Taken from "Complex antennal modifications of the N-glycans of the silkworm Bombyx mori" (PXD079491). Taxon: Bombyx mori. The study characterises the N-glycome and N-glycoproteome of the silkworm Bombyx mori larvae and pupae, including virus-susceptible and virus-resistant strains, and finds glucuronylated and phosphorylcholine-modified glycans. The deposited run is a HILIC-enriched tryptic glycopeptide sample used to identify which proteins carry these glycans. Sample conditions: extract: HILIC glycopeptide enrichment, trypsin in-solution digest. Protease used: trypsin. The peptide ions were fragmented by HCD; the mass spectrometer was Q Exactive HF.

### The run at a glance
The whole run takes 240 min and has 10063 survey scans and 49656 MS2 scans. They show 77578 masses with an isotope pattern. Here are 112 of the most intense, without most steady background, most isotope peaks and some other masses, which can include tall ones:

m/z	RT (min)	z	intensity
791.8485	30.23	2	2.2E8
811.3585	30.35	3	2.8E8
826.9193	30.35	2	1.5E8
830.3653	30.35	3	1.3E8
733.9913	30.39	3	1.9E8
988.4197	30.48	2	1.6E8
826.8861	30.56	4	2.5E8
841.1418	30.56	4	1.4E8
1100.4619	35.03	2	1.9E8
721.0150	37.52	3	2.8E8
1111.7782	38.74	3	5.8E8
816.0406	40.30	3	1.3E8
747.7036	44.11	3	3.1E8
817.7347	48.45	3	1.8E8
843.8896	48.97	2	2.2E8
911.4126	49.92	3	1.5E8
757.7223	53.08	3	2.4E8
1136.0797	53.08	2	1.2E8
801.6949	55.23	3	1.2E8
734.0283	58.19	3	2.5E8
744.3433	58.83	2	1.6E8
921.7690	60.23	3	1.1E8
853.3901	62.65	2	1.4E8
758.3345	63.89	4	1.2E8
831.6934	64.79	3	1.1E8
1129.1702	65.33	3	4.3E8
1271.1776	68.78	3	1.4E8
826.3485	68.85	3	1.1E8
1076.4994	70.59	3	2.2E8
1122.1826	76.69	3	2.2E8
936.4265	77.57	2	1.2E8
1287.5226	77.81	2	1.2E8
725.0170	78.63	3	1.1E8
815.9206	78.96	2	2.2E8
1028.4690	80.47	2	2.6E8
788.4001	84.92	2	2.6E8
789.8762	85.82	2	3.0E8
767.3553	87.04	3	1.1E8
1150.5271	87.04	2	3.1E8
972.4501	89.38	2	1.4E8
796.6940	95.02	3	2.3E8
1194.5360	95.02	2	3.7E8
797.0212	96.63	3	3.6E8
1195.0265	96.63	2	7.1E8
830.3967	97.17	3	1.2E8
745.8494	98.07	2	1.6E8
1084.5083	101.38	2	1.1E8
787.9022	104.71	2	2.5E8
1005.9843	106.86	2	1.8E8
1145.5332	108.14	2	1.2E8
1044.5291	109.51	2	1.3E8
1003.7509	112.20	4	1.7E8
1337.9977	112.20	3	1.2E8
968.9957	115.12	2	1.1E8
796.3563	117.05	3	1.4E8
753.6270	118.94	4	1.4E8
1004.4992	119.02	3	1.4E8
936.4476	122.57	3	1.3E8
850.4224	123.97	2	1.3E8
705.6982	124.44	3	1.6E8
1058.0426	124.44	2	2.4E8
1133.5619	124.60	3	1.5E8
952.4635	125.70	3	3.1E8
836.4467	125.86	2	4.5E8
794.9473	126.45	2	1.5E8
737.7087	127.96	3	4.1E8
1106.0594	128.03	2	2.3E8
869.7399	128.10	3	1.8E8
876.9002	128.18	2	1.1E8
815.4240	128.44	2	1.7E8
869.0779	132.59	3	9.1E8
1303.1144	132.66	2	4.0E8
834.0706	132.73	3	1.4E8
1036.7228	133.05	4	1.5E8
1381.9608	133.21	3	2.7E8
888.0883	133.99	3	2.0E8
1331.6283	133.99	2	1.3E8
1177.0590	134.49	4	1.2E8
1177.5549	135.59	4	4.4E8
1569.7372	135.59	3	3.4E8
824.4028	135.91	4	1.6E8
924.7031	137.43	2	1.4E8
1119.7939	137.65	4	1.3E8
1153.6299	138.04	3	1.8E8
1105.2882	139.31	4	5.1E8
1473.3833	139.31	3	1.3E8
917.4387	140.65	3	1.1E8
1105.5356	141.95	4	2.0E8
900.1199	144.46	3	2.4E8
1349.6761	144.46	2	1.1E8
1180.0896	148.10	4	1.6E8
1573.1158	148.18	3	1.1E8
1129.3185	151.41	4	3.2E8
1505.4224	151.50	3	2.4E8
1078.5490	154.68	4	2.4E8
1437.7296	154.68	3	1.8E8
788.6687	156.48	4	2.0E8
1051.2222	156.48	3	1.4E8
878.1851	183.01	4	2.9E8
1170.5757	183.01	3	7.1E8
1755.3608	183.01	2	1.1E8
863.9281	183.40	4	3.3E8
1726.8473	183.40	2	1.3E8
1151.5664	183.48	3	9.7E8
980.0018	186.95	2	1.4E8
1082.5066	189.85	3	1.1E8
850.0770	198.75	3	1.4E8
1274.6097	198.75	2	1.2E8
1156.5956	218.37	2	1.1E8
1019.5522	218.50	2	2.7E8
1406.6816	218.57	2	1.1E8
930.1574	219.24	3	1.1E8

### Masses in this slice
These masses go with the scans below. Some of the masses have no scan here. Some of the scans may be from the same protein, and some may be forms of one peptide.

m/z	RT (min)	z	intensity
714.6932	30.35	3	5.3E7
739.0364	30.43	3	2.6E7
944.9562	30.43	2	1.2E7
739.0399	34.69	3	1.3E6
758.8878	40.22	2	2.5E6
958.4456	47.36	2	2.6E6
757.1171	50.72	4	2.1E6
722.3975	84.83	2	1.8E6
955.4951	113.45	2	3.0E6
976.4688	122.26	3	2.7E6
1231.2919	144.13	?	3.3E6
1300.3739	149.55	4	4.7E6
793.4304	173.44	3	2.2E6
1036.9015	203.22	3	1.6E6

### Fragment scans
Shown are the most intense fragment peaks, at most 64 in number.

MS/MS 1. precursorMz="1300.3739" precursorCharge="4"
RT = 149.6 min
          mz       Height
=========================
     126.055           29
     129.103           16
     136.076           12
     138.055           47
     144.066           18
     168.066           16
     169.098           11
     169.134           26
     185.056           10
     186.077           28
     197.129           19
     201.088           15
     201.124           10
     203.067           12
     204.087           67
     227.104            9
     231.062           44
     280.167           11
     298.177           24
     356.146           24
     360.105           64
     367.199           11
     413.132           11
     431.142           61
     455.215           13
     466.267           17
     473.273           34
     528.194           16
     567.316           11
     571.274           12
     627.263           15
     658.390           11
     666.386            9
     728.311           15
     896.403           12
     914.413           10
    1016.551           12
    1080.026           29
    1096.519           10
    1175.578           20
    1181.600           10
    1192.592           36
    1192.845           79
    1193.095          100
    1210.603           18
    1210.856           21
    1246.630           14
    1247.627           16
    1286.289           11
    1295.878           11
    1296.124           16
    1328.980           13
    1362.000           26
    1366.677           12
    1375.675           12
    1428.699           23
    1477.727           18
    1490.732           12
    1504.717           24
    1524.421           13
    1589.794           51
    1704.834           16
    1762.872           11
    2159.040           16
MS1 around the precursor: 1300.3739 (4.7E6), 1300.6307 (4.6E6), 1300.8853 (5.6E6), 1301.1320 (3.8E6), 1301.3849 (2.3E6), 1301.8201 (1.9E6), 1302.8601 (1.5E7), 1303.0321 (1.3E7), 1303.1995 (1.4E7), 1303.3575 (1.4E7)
Peak annotations: nothing assigned
Candidate: unassigned

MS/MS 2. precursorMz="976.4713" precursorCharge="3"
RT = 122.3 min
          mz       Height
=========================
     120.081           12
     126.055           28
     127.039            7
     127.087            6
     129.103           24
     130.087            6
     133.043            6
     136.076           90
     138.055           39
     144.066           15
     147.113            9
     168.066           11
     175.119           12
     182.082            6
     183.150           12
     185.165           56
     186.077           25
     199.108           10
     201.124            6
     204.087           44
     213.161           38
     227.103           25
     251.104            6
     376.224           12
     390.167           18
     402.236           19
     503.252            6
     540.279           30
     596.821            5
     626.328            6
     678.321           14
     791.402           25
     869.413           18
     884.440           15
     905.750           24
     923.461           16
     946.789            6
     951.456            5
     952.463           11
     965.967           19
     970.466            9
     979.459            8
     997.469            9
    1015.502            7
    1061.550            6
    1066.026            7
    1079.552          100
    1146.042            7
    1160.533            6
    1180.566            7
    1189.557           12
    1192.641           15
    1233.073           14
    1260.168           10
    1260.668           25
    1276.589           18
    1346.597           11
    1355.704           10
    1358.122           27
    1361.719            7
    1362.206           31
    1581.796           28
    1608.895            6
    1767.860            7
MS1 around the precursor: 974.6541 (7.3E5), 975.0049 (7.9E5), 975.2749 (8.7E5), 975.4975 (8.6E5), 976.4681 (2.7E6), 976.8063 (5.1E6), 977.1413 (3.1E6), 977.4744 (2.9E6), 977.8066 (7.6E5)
Peak annotations:
147.113  y1 +K
402.236  y4 +PTG
626.328  y6 +SH
869.413  y8 +NE
1079.552  y10 +PI
540.279  y10²⁺
1192.641  y11 +L
596.821  y11²⁺
1355.704  y12 +Y
1581.796  y14 +PE
791.402  y14²⁺
1767.860  y16 +GE
884.440  y16²⁺
965.967  y17²⁺ +Y
1015.502  y18²⁺ +V
1066.026  y19²⁺ +T
1146.042  y20²⁺ +C(+57.02)
1189.557  y21²⁺ +S
1233.073  y22²⁺ +S
1276.589  y23²⁺ +S
1358.122  y24²⁺ +Y
905.750  y24³⁺
213.161  b2 +LV
376.224  b3 +Y
997.469  b9
1160.533  b10 +Y
1346.597  b12 +GE
129.103  y1-H2O
130.087  y1-NH3
1061.550  y10-H2O
979.459  b9-H2O
185.165  a2
970.466  prec-H2O³⁺
199.108  int(PT)
201.124  int(TV)
227.103  int(EP)
251.104  int(YS)
390.167  int(PEY)
503.252  int(PEYL)
678.321  int(PINESH)
133.043  imm(C(cam))
136.076  imm(Y)
Candidate: LVYSSSC(+57.02)TVYGEPEYLPINESHPTGK
Certainty: confident, 99%
Close rivals: none found
Source protein: UDP-glucose 4-epimerase (101741353, A0A8R2M623)

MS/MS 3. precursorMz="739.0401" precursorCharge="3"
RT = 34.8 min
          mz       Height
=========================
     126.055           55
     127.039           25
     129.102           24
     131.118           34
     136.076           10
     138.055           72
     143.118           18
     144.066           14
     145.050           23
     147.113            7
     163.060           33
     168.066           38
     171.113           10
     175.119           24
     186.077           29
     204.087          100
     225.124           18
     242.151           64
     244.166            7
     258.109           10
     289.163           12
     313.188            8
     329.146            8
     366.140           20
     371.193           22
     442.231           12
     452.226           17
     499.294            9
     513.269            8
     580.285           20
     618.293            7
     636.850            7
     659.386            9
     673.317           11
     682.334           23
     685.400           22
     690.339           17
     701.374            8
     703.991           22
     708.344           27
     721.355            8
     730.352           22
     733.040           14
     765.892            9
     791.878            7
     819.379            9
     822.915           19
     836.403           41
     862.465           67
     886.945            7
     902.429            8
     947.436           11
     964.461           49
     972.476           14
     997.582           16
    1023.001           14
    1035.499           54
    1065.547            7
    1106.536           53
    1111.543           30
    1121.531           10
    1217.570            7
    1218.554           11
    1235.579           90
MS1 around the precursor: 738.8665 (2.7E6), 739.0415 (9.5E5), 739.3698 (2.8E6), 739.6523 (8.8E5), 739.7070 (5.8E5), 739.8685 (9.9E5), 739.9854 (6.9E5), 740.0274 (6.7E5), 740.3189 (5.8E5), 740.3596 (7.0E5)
Peak annotations:
175.119  y1 +R
685.400  y6
997.582  y9 +PSK
499.294  y9²⁺
636.850  y12²⁺ +SST
701.374  y13²⁺ +E
765.892  y14²⁺ +E
822.915  y15²⁺ +N
886.945  y16²⁺ +Q
972.476  y18²⁺ +GN
1023.001  y19²⁺ +T
682.334  y19³⁺
171.113  b2 +GL
143.118  a2
244.166  a3
733.040  prec-H2O³⁺
Candidate: GLTGNQNEESSTPSKPKPTSR
Certainty: fairly confident, 90%
Close rivals: none found
Source protein: Modifier of mdg4 (100127127, A0A8R2QVR3)

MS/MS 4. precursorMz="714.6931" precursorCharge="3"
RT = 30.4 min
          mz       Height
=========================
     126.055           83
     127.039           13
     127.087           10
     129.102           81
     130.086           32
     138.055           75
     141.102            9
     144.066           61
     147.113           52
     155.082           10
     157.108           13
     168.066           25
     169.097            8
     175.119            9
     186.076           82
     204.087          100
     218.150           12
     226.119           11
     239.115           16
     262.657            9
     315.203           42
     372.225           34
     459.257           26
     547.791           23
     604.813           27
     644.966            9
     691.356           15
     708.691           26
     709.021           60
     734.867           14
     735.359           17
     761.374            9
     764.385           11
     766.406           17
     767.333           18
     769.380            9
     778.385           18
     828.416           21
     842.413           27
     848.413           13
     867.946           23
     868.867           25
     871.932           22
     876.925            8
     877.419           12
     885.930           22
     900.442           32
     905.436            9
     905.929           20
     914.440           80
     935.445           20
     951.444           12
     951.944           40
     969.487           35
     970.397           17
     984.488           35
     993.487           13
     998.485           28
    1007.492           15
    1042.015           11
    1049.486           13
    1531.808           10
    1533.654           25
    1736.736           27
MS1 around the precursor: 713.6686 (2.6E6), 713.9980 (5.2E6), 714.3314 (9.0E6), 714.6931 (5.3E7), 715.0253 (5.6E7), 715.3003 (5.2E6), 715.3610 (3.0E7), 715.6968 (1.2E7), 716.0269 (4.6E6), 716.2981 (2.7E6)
Peak annotations:
147.113  y1 +K
218.150  y2 +A
315.203  y3 +P
372.225  y4 +G
459.257  y5 +S
761.374  y8 +SSQ
848.413  y9 +S
935.445  y10 +S
1049.486  y11 +N
993.487  y20²⁺
262.657  b4²⁺
691.356  b13²⁺
734.867  b14²⁺ +S
778.385  b15²⁺ +S
842.413  b16²⁺ +Q
885.930  b17²⁺ +S
914.440  b18²⁺ +G
998.485  b20²⁺ +PA
129.102  y1-H2O
130.086  y1-NH3
984.488  y20-H2O²⁺
769.380  b15-H2O²⁺
876.925  b17-H2O²⁺
877.419  b17-NH3²⁺
905.436  b18-H2O²⁺
905.929  b18-NH3²⁺
708.691  prec-H2O³⁺
709.021  prec-NH3³⁺
226.119  int(GPA)
Candidate: RPNRPSIASNNSSSSQSGPAK
Certainty: confident, 99%
Close rivals: none found
Source protein: Modifier of mdg4 (100127127, A0A8R2QVR3)

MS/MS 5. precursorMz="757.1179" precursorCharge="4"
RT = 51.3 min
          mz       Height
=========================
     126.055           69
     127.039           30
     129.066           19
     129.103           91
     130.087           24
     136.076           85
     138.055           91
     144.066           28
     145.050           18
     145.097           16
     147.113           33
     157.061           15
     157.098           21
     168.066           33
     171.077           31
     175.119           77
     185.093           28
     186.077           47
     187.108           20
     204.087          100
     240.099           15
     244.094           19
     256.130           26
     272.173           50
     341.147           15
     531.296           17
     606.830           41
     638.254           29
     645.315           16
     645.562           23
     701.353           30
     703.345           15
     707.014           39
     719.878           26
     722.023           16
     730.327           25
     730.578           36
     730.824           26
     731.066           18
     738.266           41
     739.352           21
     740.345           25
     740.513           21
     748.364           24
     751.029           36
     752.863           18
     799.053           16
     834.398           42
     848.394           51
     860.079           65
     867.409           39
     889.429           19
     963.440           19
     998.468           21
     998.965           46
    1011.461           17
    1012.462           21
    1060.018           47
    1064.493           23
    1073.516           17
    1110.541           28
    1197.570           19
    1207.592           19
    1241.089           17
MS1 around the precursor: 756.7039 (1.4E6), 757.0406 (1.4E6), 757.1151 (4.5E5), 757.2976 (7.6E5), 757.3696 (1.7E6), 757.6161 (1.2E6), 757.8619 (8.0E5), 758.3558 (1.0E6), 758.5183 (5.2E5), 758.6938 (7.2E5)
Peak annotations:
175.119  y1 +R
606.830  y11²⁺
719.878  y13²⁺ +PE
1060.018  y19²⁺
707.014  y19³⁺
1110.541  y20²⁺ +T
1197.570  y22²⁺ +SS
1241.089  y23²⁺ +S
860.079  y24³⁺ +P
187.108  b2 +VS
256.130  b3-H2O
Candidate: VSSSSPSSSTPTDTEHPEPPPPPPSRPDR
Certainty: fairly confident, 90%
Close rivals: none found
Source protein: non-specific serine/threonine protein kinase (A0A8R2M2I3)

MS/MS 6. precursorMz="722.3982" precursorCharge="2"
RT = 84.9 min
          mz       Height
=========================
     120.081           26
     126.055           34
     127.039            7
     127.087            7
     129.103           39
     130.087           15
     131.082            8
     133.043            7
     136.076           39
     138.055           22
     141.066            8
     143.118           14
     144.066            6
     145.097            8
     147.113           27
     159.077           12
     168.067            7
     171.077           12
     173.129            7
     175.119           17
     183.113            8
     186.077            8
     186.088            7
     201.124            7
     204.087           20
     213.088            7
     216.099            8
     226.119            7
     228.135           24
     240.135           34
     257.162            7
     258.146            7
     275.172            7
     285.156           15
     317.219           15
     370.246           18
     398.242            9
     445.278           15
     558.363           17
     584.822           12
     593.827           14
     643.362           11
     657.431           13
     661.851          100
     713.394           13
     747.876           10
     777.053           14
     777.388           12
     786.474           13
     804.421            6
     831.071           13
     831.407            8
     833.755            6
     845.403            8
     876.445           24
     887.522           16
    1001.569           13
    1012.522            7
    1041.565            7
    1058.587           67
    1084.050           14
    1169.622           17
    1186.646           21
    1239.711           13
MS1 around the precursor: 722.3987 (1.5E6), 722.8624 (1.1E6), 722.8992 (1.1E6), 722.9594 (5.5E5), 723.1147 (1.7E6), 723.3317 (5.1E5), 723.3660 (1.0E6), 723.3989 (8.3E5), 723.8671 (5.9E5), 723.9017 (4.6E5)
Peak annotations:
147.113  y1 +K
317.219  y3 +GI
445.278  y4 +Q
558.363  y5 +I
657.431  y6 +V
786.474  y7 +E
887.522  y8 +T
1001.569  y9 +N
1058.587  y10 +G
1186.646  y11 +Q
593.827  y11²⁺
643.362  y12²⁺ +V
159.077  b2 +GT
258.146  b3 +V
129.103  y1-H2O
130.087  y1-NH3
1041.565  y10-NH3
1169.622  y11-NH3
584.822  y11-H2O²⁺
141.066  b2-H2O
240.135  b3-H2O
131.082  a2
713.394  prec-H2O²⁺
285.156  int(VQG)
398.242  int(VIQG)
Candidate: GTVQGNTEVIQGIK
Certainty: confident, 99%
Close rivals: none found
Source protein: DUF4781 domain-containing protein (A0A8R2M218)

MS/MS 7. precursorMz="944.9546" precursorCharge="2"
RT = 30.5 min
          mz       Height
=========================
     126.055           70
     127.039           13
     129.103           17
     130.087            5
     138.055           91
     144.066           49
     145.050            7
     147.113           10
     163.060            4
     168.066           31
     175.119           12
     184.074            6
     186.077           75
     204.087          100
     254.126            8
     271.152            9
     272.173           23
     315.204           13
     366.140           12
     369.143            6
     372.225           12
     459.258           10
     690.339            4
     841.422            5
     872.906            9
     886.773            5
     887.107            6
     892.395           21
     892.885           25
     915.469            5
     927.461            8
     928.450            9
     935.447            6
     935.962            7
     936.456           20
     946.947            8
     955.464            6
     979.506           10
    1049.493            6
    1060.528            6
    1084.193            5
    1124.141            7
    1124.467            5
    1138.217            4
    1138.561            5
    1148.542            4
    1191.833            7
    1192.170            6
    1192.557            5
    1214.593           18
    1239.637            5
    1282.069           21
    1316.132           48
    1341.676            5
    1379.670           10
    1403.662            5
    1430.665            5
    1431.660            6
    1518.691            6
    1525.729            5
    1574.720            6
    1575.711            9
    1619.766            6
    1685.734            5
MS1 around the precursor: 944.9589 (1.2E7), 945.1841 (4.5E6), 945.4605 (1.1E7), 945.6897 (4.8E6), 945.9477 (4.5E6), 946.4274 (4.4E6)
Relative to scan 4, the neutral mass is about 253.16 Da lighter. The peaks in common include scan 4's y1, y3, y4, y5, y10 and y11.
Peak annotations:
147.113  y1 +K
315.204  y3 +PA
372.225  y4 +G
459.258  y5 +S
935.447  y10
1049.493  y11 +N
271.152  b2 +NR
1430.665  b14
1574.720  b16 +SG
129.103  y1-H2O
130.087  y1-NH3
254.126  b2-NH3
935.962  prec-H2O²⁺
936.456  prec-NH3²⁺
1431.660  b14+i
1575.711  b16+i
Candidate: NRPSIASNNSSSSQSGPAK
Certainty: fairly confident, 90%
Close rivals: none found
Source protein: Modifier of mdg4 (100127127, A0A8R2QVR3)

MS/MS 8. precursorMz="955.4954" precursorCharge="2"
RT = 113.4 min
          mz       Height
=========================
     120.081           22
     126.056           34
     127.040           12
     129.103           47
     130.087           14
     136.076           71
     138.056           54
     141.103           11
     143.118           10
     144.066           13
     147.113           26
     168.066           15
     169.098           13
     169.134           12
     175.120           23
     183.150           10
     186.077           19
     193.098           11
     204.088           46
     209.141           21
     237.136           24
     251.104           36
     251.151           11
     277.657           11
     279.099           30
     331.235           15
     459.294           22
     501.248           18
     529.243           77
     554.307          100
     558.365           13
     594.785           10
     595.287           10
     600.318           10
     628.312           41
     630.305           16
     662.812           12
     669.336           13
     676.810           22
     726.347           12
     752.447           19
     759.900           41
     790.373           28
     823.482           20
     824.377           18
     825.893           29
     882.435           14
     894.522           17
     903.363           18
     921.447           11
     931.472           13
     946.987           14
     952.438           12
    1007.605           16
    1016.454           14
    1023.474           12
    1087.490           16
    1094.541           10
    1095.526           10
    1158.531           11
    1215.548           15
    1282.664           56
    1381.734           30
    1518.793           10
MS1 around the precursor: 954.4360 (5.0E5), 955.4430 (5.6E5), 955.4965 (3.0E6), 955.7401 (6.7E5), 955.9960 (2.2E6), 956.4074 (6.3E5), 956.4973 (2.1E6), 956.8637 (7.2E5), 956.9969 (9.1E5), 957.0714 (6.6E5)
Peak annotations:
147.113  y1 +K
331.235  y3 +AI
459.294  y4 +Q
558.365  y5 +V
752.447  y7 +GH
823.482  y8 +A
894.522  y9 +A
1007.605  y10 +L
1282.664  y12 +C(+57.02)D
1381.734  y13 +V
1518.793  y14 +H
759.900  y14²⁺
279.099  b2 +DY
529.243  b4 +IH
628.312  b5 +V
903.363  b7 +C(+57.02)D
1016.454  b8 +L
1087.490  b9 +A
1158.531  b10 +A
1215.548  b11 +G
676.810  b12²⁺ +H
726.347  b13²⁺ +V
790.373  b14²⁺ +Q
825.893  b15²⁺ +A
882.435  b16²⁺ +I
129.103  y1-H2O
130.087  y1-NH3
251.104  a2
501.248  a4
600.318  a5
209.141  int(HV-CO)
237.136  int(HV)
251.151  int(IH)
136.076  imm(Y)
Candidate: DYIHVC(+57.02)DLAAGHVQAIK
Certainty: confident, 99%
Close rivals: none found
Source protein: UDP-glucose 4-epimerase (101741353, A0A8R2M623)

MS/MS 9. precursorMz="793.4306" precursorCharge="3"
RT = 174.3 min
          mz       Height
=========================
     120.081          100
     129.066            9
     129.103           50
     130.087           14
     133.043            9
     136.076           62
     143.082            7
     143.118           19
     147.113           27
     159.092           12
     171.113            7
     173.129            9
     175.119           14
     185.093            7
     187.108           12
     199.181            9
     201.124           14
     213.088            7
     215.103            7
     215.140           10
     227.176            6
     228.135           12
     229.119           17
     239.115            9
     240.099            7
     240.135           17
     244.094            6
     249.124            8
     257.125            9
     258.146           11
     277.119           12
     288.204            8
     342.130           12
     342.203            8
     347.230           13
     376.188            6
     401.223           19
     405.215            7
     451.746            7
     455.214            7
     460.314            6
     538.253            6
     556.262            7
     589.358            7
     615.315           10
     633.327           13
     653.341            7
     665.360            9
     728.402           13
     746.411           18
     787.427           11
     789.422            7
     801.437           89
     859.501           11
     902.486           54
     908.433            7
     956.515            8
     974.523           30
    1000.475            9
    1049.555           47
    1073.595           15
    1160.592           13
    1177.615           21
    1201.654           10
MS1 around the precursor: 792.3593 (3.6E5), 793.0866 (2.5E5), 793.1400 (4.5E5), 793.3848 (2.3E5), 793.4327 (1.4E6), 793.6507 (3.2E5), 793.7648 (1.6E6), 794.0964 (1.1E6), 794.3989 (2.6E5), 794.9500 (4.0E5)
Peak annotations:
147.113  y1 +K
347.230  y3 +TV
460.314  y4 +I
589.358  y5 +E
801.437  y7 +PD
401.223  y7²⁺
902.486  y8 +T
451.746  y8²⁺
1049.555  y9 +F
1177.615  y10 +Q
653.341  y11²⁺ +Q
258.146  b2 +EK
405.215  b3 +F
633.327  b5 +EV
746.411  b6 +I
859.501  b7 +L
974.523  b8 +D
1073.595  b9 +V
1201.654  b10 +Q
665.360  b11²⁺ +Q
789.422  b13²⁺ +FT
129.103  y1-H2O
130.087  y1-NH3
1160.592  y10-NH3
240.135  b2-H2O
615.315  b5-H2O
728.402  b6-H2O
956.515  b8-H2O
787.427  prec-H2O³⁺
173.129  int(TV-CO)
185.093  int(PD-CO)
187.108  int(DV-CO)
199.181  int(IL-CO)
201.124  int(TV)
213.088  int(PD)
215.103  int(DV)
215.140  int(IT)
227.176  int(IL)
228.135  int(VQ)
229.119  int(EV)
249.124  int(FT)
257.125  int(QQ)
277.119  int(FE)
342.130  int(PDE)
342.203  int(EVI)
376.188  int(FEV)
455.214  int(PDEI)
556.262  int(PDEIT)
120.081  imm(F)
Candidate: EKFEVILDVQQFTPDEITVK
Certainty: confident, 99%
Close rivals: none found
Source protein: Heat shock protein 1 (778468, Q1HPN2)

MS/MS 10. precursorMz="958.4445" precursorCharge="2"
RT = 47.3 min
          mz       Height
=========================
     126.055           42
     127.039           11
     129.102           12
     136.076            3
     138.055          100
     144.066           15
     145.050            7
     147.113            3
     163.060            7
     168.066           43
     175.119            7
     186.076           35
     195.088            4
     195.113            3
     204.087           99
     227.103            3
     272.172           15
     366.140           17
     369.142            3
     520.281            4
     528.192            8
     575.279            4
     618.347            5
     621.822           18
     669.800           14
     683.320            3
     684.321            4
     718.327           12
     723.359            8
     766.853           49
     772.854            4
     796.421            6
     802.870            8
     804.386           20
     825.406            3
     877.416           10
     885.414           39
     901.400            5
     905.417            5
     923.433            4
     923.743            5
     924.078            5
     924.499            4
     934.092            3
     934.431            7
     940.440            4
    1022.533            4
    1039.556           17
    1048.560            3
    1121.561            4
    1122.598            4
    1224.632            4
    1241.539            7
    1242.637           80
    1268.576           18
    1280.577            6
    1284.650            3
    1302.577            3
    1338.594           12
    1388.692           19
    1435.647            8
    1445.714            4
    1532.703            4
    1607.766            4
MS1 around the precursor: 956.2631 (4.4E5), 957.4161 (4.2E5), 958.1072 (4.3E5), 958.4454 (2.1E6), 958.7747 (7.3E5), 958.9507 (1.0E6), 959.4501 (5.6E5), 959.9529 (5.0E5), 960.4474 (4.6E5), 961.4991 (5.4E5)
Peak annotations:
147.113  y1 +K
618.347  y6
195.088  b2 +GH
129.102  y1-H2O
138.055  HexNAc fragment
144.066  HexNAc fragment
168.066  HexNAc-2H2O
186.076  HexNAc-H2O
204.087  HexNAc
366.140  HexHexNAc
520.281  Y0²⁺
528.192  Hex2HexNAc
621.822  Y1²⁺
723.359  Y2²⁺
804.386  Y3²⁺
885.414  Y4²⁺
1039.556  Y0
1242.637  Y1
1388.692  Y1+Fuc
1445.714  Y2
1607.766  Y3
Candidate: GHN(+876.32)ISIVGDK
Certainty: fairly confident, 90%
Close rivals: none found
Source protein: Beta-galactosidase (100302607, A0A8R2R023)

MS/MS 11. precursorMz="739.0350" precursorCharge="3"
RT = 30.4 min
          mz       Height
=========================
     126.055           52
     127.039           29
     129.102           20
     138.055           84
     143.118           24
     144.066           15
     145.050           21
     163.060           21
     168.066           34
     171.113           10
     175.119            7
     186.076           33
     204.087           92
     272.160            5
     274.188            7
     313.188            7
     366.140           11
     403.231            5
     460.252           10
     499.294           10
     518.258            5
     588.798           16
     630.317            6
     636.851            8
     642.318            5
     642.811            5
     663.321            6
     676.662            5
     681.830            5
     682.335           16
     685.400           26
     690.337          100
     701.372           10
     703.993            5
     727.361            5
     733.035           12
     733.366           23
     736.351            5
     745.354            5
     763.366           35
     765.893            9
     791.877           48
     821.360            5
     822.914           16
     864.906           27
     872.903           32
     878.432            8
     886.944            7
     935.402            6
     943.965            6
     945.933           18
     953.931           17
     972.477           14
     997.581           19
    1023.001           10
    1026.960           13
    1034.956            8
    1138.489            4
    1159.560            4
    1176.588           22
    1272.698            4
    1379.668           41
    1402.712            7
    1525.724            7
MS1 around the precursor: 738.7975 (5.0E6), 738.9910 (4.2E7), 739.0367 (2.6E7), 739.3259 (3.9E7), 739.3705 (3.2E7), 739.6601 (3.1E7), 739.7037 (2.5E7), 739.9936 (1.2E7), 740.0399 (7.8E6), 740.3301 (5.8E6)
The same precursor as scan 3, but 4 min earlier. Shared peaks include scan 3's y12²⁺, y13²⁺, y14²⁺, y15²⁺, y16²⁺, y18²⁺, y19²⁺ and y19³⁺.
Peak annotations:
175.119  y1 +R
460.252  y4 +PTS
685.400  y6 +PK
997.581  y9 +PSK
499.294  y9²⁺
1272.698  y12 +SST
636.851  y12²⁺
701.372  y13²⁺ +E
765.893  y14²⁺ +E
822.914  y15²⁺ +N
886.944  y16²⁺ +Q
943.965  y17²⁺ +N
972.477  y18²⁺ +G
1023.001  y19²⁺ +T
682.335  y19³⁺
171.113  b2 +GL
272.160  b3 +T
878.432  b17²⁺
143.118  a2
733.035  prec-H2O³⁺
733.366  prec-NH3³⁺
313.188  int(PSK)
Candidate: GLTGNQNEESSTPSKPKPTSR
Certainty: confident, 99%
Close rivals: none found
Source protein: Modifier of mdg4 (100127127, A0A8R2QVR3)

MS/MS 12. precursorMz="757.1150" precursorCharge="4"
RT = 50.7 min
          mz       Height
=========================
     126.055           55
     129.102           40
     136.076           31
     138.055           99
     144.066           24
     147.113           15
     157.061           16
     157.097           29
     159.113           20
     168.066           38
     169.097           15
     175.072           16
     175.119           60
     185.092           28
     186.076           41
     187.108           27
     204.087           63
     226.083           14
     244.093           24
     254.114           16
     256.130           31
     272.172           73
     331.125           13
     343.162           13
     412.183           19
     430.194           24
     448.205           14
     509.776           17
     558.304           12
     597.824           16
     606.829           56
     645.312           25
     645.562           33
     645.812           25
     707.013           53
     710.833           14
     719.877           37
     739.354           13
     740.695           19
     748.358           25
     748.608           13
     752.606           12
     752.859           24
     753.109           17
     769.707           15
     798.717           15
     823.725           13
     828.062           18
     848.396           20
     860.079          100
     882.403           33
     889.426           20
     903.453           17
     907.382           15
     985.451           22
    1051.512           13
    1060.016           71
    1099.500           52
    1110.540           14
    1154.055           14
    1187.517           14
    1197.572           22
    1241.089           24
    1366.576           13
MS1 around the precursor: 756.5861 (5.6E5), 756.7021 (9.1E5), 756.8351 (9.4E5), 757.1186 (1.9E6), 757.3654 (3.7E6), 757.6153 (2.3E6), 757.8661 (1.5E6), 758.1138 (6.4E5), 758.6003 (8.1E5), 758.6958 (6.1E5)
Same precursor as scan 5. Shared peaks include scan 5's y11²⁺, y13²⁺, y19²⁺, y19³⁺, y20²⁺, y22²⁺, y23²⁺ and y24³⁺.
Peak annotations:
175.119  y1 +R
509.776  y9²⁺
558.304  y10²⁺ +P
606.829  y11²⁺ +P
719.877  y13²⁺ +PE
903.453  y16²⁺ +TEH
1060.016  y19²⁺ +PTD
707.013  y19³⁺
1110.540  y20²⁺ +T
740.695  y20³⁺
1154.055  y21²⁺ +S
769.707  y21³⁺
1197.572  y22²⁺ +S
798.717  y22³⁺
1241.089  y23²⁺ +S
860.079  y24³⁺ +P
187.108  b2 +VS
448.205  b5 +SSS
597.824  y11-H2O²⁺
1051.512  y19-NH3²⁺
169.097  b2-H2O
256.130  b3-H2O
343.162  b4-H2O
430.194  b5-H2O
159.113  a2
752.606  prec-H2O⁴⁺
752.859  prec-NH3⁴⁺
157.061  int(SS-H2O)
157.097  int(SP-CO)
175.072  int(SS)
185.092  int(SP)
753.109  prec-NH3⁴⁺+i
Candidate: VSSSSPSSSTPTDTEHPEPPPPPPSRPDR
Certainty: fairly confident, 90%
Close rivals: none found
Source protein: non-specific serine/threonine protein kinase (A0A8R2M2I3)

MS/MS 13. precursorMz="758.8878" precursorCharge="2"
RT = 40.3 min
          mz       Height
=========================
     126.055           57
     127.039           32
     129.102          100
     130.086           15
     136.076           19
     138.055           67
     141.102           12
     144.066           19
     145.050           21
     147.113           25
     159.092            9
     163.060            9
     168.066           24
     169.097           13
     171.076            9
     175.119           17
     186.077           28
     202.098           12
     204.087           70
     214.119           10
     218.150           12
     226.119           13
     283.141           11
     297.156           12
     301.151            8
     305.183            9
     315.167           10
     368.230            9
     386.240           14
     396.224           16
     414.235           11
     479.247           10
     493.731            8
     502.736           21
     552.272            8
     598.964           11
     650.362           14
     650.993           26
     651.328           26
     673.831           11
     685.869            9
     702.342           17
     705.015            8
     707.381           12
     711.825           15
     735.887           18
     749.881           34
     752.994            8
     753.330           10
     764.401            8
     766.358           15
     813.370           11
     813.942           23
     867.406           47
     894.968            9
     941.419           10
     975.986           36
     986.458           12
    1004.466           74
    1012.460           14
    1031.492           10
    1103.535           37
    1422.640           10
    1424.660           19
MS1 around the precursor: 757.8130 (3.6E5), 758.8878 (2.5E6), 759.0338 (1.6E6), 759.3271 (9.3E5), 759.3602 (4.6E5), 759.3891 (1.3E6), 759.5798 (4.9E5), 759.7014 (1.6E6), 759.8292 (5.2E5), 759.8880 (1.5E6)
Peak annotations:
147.113  y1 +K
218.150  y2 +A
305.183  y3 +S
479.247  y5 +SS
651.328  y7 +AT
766.358  y8 +D
867.406  y9 +T
1004.466  y10 +H
502.736  y10²⁺
1103.535  y11 +V
552.272  y11²⁺
673.831  y14²⁺ +GSV
702.342  y15²⁺ +G
315.167  b4
414.235  b5 +V
650.362  b7 +VH
129.102  y1-H2O
130.086  y1-NH3
986.458  y10-H2O
493.731  y10-H2O²⁺
297.156  b4-H2O
396.224  b5-H2O
386.240  a5
749.881  prec-H2O²⁺
301.151  int(GGSV)
Candidate: LGGSVVHTDATSSSAK
Certainty: confident, 99%
Close rivals: none found
Source protein: Beta-galactosidase (100302607, A0A8R2R023)

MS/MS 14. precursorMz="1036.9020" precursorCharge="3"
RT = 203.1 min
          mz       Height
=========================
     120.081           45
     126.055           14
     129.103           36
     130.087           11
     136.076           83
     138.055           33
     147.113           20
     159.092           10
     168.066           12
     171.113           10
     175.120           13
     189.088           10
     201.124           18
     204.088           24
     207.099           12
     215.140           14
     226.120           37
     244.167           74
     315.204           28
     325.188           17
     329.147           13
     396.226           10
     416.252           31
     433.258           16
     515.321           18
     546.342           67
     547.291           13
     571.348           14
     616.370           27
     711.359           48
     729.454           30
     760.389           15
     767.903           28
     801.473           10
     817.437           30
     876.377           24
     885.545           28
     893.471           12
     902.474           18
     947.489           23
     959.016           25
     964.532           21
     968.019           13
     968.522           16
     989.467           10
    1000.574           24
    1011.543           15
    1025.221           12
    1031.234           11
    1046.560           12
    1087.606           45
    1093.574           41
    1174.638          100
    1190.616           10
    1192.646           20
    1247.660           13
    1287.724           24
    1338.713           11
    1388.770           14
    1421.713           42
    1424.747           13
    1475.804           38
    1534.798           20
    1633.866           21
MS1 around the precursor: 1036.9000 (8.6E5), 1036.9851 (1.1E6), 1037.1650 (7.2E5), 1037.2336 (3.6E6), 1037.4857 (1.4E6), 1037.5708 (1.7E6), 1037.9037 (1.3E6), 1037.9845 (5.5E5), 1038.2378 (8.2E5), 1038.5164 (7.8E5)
Peak annotations:
147.113  y1 +K
244.167  y2 +P
315.204  y3 +A
416.252  y4 +T
515.321  y5 +V
616.370  y6 +T
729.454  y7 +L
885.545  y9 +GV
1000.574  y10 +D
1087.606  y11 +S
1174.638  y12 +S
1287.724  y13 +L
1388.770  y14 +T
1475.804  y15 +S
959.016  y19²⁺
1338.713  y26²⁺
433.258  b3 +RYI
546.342  b4 +L
801.473  b7 +PTG
964.532  b8 +Y
1093.574  b9 +E
547.291  b9²⁺
1192.646  b10 +V
1421.713  b12 +ND
711.359  b12²⁺
1534.798  b13 +L
767.903  b13²⁺
1633.866  b14 +V
817.437  b14²⁺
968.019  b17²⁺ +STL
1011.543  b18²⁺ +S
1190.616  b22²⁺
129.103  y1-H2O
130.087  y1-NH3
902.474  b16-H2O²⁺
1424.747  b27-NH3²⁺
189.088  int(ST)
201.124  int(LS)
215.140  int(TL)
329.147  int(VND)
136.076  imm(Y)
968.522  b17²⁺+i
Candidate: RYILPTGYEVNDLVSTLSSDGVLTVTAPK
Certainty: confident, 99%
Close rivals: none found
Source protein: Heat shock protein 1 (778468, Q1HPN2)

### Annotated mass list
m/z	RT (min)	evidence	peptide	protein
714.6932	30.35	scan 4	RPNRPSIASNNSSSSQSGPAK	Modifier of mdg4 (A0A8R2QVR3)
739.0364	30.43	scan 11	GLTGNQNEESSTPSKPKPTSR	Modifier of mdg4 (A0A8R2QVR3)
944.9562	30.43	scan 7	NRPSIASNNSSSSQSGPAK	Modifier of mdg4 (A0A8R2QVR3)
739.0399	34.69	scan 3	GLTGNQNEESSTPSKPKPTSR	Modifier of mdg4 (A0A8R2QVR3)
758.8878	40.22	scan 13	LGGSVVHTDATSSSAK	Beta-galactosidase (A0A8R2R023)
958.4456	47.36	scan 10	GHN(+876.32)ISIVGDK	Beta-galactosidase (A0A8R2R023)
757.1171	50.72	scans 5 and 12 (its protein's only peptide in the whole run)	VSSSSPSSSTPTDTEHPEPPPPPPSRPDR	non-specific serine/threonine protein kinase (A0A8R2M2I3) (rests on one peptide)
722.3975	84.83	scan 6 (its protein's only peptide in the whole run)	GTVQGNTEVIQGIK	DUF4781 domain-containing protein (A0A8R2M218) (rests on one peptide)
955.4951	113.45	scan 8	DYIHVC(+57.02)DLAAGHVQAIK	UDP-glucose 4-epimerase (A0A8R2M623)
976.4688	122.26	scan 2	LVYSSSC(+57.02)TVYGEPEYLPINESHPTGK	UDP-glucose 4-epimerase (A0A8R2M623)
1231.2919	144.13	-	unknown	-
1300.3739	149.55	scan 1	unknown	-
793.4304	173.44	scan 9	EKFEVILDVQQFTPDEITVK	Heat shock protein 1 (Q1HPN2)
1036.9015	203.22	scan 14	RYILPTGYEVNDLVSTLSSDGVLTVTAPK	Heat shock protein 1 (Q1HPN2)

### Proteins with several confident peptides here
- Scans 2 and 8: 2 peptides of UDP-glucose 4-epimerase (101741353, A0A8R2M623). These scans cover residues 138-163 and 252-268 of its 361 residues.
- Scans 3, 4, 7 and 11: 3 peptides of Modifier of mdg4 (100127127, A0A8R2QVR3). These scans cover residues 114-134 and 167-187 of its 700 residues.
- Scans 9 and 14: 2 peptides of Heat shock protein 1 (778468, Q1HPN2). These scans cover residues 77-96 and 125-153 of its 198 residues.
- Scans 10 and 13: 2 peptides of Beta-galactosidase (100302607, A0A8R2R023). These scans cover residues 47-56 and 2701-2716 of its 2942 residues.